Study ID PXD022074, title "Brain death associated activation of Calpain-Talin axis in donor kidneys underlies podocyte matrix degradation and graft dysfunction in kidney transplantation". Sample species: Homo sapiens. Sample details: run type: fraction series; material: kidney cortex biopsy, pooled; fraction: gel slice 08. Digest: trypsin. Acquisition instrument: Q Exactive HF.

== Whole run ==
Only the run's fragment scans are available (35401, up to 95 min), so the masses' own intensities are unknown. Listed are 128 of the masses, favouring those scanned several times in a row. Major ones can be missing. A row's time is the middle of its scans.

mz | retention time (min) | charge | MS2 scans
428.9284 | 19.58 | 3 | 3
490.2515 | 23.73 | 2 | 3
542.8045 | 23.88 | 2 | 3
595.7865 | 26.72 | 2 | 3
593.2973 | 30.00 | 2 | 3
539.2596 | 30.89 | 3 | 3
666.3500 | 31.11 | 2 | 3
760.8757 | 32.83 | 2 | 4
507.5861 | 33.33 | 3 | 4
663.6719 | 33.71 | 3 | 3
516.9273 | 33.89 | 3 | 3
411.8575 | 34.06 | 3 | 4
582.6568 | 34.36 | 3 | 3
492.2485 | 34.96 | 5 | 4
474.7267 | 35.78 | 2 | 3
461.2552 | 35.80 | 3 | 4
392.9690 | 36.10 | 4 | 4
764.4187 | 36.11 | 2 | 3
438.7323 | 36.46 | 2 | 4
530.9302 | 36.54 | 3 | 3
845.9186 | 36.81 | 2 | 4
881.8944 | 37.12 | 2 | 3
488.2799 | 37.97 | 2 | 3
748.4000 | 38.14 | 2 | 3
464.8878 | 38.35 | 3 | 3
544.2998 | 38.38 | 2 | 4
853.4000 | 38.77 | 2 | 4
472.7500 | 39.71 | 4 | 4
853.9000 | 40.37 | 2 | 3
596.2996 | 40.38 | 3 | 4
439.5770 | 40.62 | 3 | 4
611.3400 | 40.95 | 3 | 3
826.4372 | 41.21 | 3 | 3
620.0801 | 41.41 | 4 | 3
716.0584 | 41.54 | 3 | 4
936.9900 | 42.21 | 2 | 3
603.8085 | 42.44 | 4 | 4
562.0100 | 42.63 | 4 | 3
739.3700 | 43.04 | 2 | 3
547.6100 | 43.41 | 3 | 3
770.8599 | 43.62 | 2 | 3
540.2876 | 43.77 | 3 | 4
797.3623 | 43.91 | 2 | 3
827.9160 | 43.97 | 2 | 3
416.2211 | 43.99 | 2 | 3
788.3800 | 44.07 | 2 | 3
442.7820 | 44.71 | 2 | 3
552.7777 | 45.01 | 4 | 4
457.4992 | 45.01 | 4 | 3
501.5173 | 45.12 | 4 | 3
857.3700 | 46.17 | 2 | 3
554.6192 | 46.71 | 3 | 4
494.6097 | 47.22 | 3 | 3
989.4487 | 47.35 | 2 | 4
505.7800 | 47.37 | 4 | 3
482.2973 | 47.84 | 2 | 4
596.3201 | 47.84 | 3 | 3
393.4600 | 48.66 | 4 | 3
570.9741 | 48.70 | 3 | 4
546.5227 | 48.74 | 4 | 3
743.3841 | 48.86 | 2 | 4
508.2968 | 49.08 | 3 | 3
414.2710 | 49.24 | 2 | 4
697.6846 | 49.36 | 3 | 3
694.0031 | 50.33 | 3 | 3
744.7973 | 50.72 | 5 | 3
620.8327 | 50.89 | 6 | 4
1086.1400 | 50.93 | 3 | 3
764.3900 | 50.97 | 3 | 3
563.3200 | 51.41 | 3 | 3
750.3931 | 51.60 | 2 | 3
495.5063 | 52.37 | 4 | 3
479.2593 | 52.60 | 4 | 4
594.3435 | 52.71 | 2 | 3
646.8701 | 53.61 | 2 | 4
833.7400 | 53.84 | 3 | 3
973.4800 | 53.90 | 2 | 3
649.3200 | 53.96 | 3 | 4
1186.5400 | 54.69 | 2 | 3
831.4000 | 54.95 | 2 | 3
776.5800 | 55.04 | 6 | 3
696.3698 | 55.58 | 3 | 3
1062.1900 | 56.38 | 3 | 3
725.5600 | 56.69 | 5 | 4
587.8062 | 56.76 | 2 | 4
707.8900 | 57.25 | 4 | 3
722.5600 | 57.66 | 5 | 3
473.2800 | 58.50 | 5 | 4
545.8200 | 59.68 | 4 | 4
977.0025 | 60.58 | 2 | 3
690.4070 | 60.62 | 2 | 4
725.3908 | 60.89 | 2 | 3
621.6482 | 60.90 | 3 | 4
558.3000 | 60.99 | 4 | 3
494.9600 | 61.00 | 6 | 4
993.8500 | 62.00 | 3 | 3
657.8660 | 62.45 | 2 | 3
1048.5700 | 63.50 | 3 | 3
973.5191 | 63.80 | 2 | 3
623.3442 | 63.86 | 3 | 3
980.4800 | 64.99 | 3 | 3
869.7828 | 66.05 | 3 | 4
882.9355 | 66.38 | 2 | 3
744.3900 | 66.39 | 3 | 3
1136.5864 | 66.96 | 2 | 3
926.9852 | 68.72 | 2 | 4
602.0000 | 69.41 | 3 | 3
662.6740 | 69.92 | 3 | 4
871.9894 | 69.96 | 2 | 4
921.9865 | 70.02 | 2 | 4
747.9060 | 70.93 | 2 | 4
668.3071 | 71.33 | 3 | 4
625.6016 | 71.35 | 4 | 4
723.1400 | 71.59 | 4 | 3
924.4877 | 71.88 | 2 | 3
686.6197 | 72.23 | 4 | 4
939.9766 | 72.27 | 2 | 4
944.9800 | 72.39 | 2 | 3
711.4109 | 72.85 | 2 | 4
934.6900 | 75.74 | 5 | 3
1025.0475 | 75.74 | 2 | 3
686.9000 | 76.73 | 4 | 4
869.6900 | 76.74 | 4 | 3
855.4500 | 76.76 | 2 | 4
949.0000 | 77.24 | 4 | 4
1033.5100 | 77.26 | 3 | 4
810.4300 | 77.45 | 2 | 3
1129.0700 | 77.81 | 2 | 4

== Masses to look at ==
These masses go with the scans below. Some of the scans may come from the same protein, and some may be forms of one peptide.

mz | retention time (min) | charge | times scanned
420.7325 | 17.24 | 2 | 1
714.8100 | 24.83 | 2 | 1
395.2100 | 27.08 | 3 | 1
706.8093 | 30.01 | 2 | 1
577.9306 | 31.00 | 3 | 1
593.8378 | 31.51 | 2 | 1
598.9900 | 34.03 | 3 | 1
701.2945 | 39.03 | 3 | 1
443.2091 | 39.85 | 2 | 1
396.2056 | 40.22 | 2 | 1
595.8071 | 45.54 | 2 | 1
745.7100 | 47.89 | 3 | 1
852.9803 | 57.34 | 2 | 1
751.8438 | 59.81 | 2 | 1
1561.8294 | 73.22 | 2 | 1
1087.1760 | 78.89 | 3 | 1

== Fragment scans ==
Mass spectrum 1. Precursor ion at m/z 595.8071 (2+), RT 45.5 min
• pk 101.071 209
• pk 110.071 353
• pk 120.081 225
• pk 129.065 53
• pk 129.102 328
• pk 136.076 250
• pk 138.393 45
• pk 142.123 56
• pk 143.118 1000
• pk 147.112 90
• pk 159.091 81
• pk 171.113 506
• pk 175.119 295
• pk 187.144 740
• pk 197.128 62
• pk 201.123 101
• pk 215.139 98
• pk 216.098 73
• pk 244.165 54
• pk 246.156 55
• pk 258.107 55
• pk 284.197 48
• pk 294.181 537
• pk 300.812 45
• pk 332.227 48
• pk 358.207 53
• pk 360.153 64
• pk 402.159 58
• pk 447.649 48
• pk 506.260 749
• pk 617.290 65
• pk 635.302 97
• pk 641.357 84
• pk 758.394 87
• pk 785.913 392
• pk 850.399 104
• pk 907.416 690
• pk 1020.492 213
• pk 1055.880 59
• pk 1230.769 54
Assignments:
a2	143.12
y4	506.26
y8	907.42
y2	294.18
b2	171.11
y1-18	129.10
Imm-F	120.08
y9	1020.49
Imm-Q	101.07
y7	850.40
y5	635.30
y1	147.11
internal SQ	216.10
y5-18	617.29
internal PDF	360.15
internal GSQE	402.16
internal QE	258.11
b3	284.20
Call: GILGSQEPDFK, almost certain, 99%
Protein: Amino acid transporter heavy chain SLC3A1 (SLC3A1, Q07837)

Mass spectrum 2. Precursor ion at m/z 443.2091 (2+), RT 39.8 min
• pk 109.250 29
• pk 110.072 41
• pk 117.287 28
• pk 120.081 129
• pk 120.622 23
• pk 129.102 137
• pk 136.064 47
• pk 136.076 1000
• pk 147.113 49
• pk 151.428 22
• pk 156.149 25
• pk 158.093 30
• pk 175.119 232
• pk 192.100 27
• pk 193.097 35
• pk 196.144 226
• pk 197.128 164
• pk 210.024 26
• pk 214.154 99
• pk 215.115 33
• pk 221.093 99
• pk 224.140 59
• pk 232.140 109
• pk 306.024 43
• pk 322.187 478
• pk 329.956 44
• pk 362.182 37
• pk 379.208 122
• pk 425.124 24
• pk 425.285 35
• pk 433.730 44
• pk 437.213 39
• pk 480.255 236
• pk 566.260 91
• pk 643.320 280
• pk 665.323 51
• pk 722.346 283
Assignments:
Imm-Y	136.08
y2	322.19
y6	722.35
y1	175.12
Imm-F	120.08
b2	221.09
y4	566.26
y5	665.32
y3	437.21
a2	193.10
y1-17	158.09
Call: YGVEDFR, almost certain, 99%
Protein: Amino acid transporter heavy chain SLC3A1 (SLC3A1, Q07837)

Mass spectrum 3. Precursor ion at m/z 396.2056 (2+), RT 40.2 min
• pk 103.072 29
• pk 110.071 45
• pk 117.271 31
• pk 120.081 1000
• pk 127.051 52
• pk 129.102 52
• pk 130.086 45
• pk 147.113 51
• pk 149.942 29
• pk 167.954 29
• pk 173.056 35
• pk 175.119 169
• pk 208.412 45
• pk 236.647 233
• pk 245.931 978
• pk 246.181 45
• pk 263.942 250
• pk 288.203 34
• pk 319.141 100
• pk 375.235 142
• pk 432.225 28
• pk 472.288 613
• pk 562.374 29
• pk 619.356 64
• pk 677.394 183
Assignments:
Imm-F	120.08
y4	472.29
y4^2	236.65
y1	175.12
y3	375.24
y5	619.36
b2	173.06
y2	288.20
Call: GDFPSLR, almost certain, 99%
Protein: Espin (ESPN, B1AK53) (or a close relative)

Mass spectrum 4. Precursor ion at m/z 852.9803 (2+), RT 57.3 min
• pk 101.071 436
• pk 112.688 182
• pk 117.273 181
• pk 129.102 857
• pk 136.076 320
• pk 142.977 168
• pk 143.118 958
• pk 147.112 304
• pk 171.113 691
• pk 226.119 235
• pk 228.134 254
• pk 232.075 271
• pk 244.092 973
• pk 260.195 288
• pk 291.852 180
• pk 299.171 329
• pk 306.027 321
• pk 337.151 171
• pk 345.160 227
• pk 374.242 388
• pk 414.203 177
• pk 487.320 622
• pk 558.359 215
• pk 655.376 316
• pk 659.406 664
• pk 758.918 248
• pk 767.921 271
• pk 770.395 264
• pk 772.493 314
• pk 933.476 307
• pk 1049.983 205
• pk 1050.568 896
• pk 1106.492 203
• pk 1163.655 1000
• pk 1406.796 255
Assignments:
y10	1163.66
internal QD	244.09
a2	143.12
y9	1050.57
y1-18	129.10
b2	171.11
y6	659.41
y4	487.32
Imm-Q	101.07
y3	374.24
b3	299.17
Imm-Y	136.08
b6	655.38
y7	772.49
b8	933.48
y1	147.11
y2	260.20
y13^2	767.92
b7	770.40
y12	1406.80
internal LN	228.13
y13-18^2	758.92
y5	558.36
b4	414.20
Call: GIQDKLDYITALNIK, almost certain, 99%
Protein: Amino acid transporter heavy chain SLC3A1 (SLC3A1, Q07837)

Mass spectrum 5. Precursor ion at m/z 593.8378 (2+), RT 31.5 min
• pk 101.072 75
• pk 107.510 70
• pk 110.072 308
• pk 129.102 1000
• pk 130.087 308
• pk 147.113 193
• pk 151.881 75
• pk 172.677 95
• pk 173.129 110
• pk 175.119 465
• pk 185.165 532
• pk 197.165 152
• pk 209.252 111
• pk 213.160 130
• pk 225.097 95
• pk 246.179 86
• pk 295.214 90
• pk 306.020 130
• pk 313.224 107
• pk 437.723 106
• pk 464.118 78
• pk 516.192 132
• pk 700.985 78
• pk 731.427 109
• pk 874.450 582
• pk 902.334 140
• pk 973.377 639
Assignments:
y1-18	129.10
y8	874.45
y1-17	130.09
y1	147.11
internal PSSED	516.19
b3	313.22
y8^2	437.72
b3-18	295.21
y2	246.18
Call: KALPSSEDLVK, more likely than not, 80%
Protein: Dynamin-like GTPase OPA1, mitochondrial (OPA1, O60313), if the peptide is right

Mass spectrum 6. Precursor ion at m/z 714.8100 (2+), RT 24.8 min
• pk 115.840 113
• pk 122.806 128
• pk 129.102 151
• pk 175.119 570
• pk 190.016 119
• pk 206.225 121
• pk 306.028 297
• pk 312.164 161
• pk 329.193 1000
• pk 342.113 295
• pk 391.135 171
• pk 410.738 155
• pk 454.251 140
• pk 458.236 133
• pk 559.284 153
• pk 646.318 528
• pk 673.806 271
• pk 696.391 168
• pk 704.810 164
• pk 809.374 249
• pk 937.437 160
Assignments:
y3	329.19
y1	175.12
y6	646.32
y7	809.37
y3-17	312.16
y8	937.44
y5	559.28
y4	458.24
Call: QTM(ox)DQYSTEPGR, almost certain, 99%
Protein: Amino acid transporter heavy chain SLC3A1 (SLC3A1, Q07837)

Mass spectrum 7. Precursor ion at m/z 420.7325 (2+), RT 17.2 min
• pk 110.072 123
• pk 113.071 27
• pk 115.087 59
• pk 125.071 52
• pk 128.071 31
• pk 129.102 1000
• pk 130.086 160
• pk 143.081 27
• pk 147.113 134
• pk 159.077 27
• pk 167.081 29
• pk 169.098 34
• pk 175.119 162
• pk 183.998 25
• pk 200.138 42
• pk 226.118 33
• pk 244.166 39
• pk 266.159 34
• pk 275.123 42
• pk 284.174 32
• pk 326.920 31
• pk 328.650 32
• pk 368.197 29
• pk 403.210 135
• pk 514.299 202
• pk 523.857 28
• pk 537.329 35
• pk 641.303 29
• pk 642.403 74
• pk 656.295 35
Assignments: -
Call: unassigned

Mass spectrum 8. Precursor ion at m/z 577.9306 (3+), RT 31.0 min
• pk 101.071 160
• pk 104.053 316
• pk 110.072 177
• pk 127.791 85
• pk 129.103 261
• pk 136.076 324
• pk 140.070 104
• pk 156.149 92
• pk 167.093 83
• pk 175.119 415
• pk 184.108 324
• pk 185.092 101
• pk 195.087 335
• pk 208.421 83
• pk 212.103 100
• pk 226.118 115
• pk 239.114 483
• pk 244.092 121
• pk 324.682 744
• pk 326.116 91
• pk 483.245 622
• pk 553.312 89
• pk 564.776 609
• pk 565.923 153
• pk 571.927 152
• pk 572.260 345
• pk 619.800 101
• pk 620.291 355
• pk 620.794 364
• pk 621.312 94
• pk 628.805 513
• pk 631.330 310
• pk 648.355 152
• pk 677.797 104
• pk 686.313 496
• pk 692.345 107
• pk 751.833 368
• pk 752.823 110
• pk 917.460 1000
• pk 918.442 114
Assignments:
y5^2	324.68
y8^2	483.25
y9^2	564.78
y10^2	628.81
y11^2	686.31
y1	175.12
y12^2	751.83
y10-17^2 isotope	620.79
y10-17^2	620.29
prec-17^3	572.26
Imm-Y	136.08
Imm-M	104.05
y5-17	631.33
a1	101.07
prec-18^3	571.93
y5	648.36
internal DQ	244.09
y11-17^2	677.80
y10-18^2	619.80
b2-18	212.10
Call: QTMDQYSTEPGRYR, almost certain, 99%
Protein: Amino acid transporter heavy chain SLC3A1 (SLC3A1, Q07837)

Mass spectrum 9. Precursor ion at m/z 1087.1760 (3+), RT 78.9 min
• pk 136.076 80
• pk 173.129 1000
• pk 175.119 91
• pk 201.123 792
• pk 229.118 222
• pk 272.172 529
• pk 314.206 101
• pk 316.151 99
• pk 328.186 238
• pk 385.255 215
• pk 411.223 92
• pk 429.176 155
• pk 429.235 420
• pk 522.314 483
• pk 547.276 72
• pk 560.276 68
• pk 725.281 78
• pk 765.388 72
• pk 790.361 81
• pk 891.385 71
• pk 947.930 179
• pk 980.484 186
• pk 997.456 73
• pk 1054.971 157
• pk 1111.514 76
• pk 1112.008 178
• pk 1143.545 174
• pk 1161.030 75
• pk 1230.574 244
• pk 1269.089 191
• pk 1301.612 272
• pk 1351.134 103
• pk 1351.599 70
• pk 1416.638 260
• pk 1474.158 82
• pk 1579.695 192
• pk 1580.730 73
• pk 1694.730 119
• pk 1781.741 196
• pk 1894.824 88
Assignments:
a2	173.13
b2	201.12
y2	272.17
y4	522.31
b4	429.24
y11	1301.61
y12	1416.64
y10	1230.57
internal VLD	328.19
internal ID	229.12
y3	385.26
y15	1781.74
y13	1579.70
y22^2	1269.09
y8	980.48
y16^2	947.93
y19^2 isotope	1112.01
y9	1143.55
y18^2	1054.97
y14	1694.73
b3	314.21
internal SEV	316.15
b4-18	411.22
y1	175.12
y16	1894.82
y13^2	790.36
Imm-Y	136.08
y19^2	1111.51
y20^2	1161.03
y17^2	997.46
y6	765.39
y15^2	891.39
b5	560.28
Call: SLIDMYSEVLDVLSDYDASYNTQDHLPR, almost certain, 99%
Protein: Dynamin-like GTPase OPA1, mitochondrial (OPA1, O60313)

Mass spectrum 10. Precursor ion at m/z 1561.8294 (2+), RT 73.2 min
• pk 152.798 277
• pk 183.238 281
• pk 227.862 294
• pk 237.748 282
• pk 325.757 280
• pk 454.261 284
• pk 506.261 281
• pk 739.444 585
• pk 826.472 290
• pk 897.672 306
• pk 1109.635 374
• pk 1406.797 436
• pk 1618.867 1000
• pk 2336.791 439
Assignments:
y16	1618.87
y7	739.44
y14	1406.80
y11	1109.64
y8	826.47
b5-18	454.26
Call: GLTTVFSGIGQPAFQPDSPLPSVSPALSPVR, about even, 60%
Protein: Espin (ESPN, B1AK53), if the peptide is right

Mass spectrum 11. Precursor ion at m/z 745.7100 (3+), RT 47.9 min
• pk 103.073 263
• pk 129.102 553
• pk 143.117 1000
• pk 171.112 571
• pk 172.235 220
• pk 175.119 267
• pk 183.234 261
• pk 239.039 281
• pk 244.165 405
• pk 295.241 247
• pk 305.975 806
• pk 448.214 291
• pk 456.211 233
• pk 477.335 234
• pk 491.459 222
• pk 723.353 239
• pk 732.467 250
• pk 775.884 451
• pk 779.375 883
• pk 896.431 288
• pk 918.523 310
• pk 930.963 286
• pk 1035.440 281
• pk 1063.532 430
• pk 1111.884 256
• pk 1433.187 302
Assignments:
a2	143.12
y7	779.38
b2	171.11
y1-18	129.10
y14^2	775.88
y10	1063.53
y2	244.17
internal DFKG	448.21
Call: GILGSQEPDFKGVQPYAGM(ox)PK, highly likely, 90%
Protein: Amino acid transporter heavy chain SLC3A1 (SLC3A1, Q07837)

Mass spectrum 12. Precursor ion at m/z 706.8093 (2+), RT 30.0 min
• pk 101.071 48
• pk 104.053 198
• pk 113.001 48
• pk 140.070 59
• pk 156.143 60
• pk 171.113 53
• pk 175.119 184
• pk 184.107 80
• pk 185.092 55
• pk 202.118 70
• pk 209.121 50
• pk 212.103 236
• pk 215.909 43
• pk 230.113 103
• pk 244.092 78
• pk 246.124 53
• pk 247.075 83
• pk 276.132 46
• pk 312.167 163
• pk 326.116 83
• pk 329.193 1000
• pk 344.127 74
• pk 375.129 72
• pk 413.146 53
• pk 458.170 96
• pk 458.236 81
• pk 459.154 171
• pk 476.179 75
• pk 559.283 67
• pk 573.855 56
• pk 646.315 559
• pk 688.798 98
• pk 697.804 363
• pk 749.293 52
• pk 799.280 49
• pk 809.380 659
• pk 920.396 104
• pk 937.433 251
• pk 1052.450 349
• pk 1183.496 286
Relative to scan 6, this peptide measures about 16.00 Da lighter. The peaks in common include that scan's y1, y3, y4, y5, y6, y7 and y8.
Assignments:
y3	329.19
y7	809.38
y6	646.32
prec-18^2	697.80
y10	1183.50
y8	937.43
b2-18	212.10
Imm-M	104.05
y1	175.12
b4-17	459.15
y3-17	312.17
b2	230.11
b4-18	458.17
internal MD	247.08
y4	458.24
internal DQ	244.09
b4	476.18
b3-17	344.13
a2	202.12
y5	559.28
b6-18	749.29
a1	101.07
Call: QTMDQYSTEPGR, almost certain, 99%
Protein: Amino acid transporter heavy chain SLC3A1 (SLC3A1, Q07837)

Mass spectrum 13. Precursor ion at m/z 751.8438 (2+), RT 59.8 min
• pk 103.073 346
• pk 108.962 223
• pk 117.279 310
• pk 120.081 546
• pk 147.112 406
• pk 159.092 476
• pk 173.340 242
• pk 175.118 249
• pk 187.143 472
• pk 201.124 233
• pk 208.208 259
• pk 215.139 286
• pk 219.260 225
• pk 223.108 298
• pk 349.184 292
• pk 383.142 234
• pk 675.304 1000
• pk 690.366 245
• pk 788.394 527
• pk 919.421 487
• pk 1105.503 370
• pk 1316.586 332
Assignments:
y7	675.30
y8	788.39
y9	919.42
Imm-W	159.09
y10	1105.50
y12	1316.59
y3	349.18
y1	175.12
Call: WPNWMIGGPDSSR, almost certain, 99%
Protein: Amino acid transporter heavy chain SLC3A1 (SLC3A1, Q07837)

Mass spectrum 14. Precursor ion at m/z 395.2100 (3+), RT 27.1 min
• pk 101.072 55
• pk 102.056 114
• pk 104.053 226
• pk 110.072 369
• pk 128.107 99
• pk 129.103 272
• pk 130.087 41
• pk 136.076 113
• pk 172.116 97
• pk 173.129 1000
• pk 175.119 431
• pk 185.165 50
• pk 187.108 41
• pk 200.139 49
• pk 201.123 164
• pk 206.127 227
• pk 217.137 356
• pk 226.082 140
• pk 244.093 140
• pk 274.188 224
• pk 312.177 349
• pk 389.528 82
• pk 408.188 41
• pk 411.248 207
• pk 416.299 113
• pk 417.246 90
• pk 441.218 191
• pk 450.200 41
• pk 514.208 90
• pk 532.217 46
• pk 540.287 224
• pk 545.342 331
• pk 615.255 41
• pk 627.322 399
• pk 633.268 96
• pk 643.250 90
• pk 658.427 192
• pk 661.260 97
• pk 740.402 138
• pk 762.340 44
Assignments:
a2	173.13
y1	175.12
y5	627.32
Imm-H	110.07
y2	312.18
y4	540.29
y3	441.22
b2	201.12
internal EN-18	226.08
internal EN	244.09
y6	740.40
Imm-E	102.06
prec-17^3	389.53
internal SV	187.11
Call: TVENLSVEHR, highly likely, 90%
Protein: Espin (ESPN, B1AK53)

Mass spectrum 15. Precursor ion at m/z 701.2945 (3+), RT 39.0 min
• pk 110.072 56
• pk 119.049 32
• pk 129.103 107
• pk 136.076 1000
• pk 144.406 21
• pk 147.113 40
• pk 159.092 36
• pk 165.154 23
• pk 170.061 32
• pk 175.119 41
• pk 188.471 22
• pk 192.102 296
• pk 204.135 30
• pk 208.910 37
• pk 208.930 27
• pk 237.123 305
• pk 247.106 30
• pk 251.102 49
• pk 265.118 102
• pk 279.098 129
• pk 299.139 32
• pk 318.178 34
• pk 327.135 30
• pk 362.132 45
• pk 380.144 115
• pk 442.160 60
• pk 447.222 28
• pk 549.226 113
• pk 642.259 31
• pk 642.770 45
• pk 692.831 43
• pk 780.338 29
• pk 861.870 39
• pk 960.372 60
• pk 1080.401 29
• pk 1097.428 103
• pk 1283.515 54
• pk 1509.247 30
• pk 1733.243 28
Assignments:
Imm-Y	136.08
a2	237.12
internal DY	279.10
b3	380.14
y9^2	549.23
y1-18	129.10
y9	1097.43
b2	265.12
y8	960.37
internal DYY	442.16
Imm-H	110.07
y10	1283.52
internal DY-28	251.10
b3-18	362.13
y1	147.11
y13^2	861.87
Imm-W	159.09
y3	318.18
internal YY-28	299.14
y10^2	642.26
y2	204.14
internal YY	327.14
b2-18	247.11
y9-17	1080.40
y12^2	780.34
y4	447.22
Call: YTDYYIWHDC(cam)THENGK, almost certain, 99%
Protein: Amino acid transporter heavy chain SLC3A1 (SLC3A1, Q07837)

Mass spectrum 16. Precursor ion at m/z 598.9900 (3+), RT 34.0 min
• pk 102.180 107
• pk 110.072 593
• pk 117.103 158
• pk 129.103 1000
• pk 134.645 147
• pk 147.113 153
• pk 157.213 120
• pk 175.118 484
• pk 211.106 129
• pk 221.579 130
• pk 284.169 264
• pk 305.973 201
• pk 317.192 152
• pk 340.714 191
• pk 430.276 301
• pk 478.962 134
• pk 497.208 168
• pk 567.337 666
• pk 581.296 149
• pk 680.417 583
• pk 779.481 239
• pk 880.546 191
Assignments:
y5	567.34
Imm-H	110.07
y6	680.42
y1	175.12
y4	430.28
y5^2	284.17
y7	779.48
y8	880.55
y6^2	340.71
y3	317.19
b2-17	211.11
Call: VQDKDNSGATVLHLAAR, highly likely, 90%
Protein: Espin (ESPN, B1AK53)

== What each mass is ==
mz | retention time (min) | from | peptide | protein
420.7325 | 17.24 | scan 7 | not assigned | -
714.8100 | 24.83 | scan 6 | QTM(ox)DQYSTEPGR | SLC3A1
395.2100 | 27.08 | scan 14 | TVENLSVEHR | ESPN
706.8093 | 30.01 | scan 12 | QTMDQYSTEPGR | SLC3A1
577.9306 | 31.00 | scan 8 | QTMDQYSTEPGRYR | SLC3A1
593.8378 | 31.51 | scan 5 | KALPSSEDLVK (uncertain) | OPA1, if the peptide is right
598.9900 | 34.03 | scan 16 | VQDKDNSGATVLHLAAR | ESPN
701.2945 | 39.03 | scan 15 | YTDYYIWHDC(cam)THENGK | SLC3A1
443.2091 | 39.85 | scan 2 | YGVEDFR | SLC3A1
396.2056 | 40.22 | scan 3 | GDFPSLR | ESPN (or a close relative)
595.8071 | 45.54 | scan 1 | GILGSQEPDFK | SLC3A1
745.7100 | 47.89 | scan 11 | GILGSQEPDFKGVQPYAGM(ox)PK | SLC3A1
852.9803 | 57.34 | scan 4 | GIQDKLDYITALNIK | SLC3A1
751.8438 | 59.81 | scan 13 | WPNWMIGGPDSSR | SLC3A1
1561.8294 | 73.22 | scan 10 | GLTTVFSGIGQPAFQPDSPLPSVSPALSPVR (uncertain) | ESPN, if the peptide is right
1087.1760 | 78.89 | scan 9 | SLIDMYSEVLDVLSDYDASYNTQDHLPR | OPA1

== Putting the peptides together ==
- Scans 1, 2, 4, 6, 8, 11, 12, 13 and 15: 8 peptides of Amino acid transporter heavy chain SLC3A1 (SLC3A1, Q07837). These scans cover residues 50-70, 144-158, 175-181, 233-248, 366-379 and 440-452 of its 685 residues.
- Scans 3, 14 and 16: 3 peptides of Espin (ESPN, B1AK53). These scans cover residues 97-113, 149-155 and 326-335 of its 854 residues. 1 of the peptides could also come from a close relative. Scan 10 may belong here too.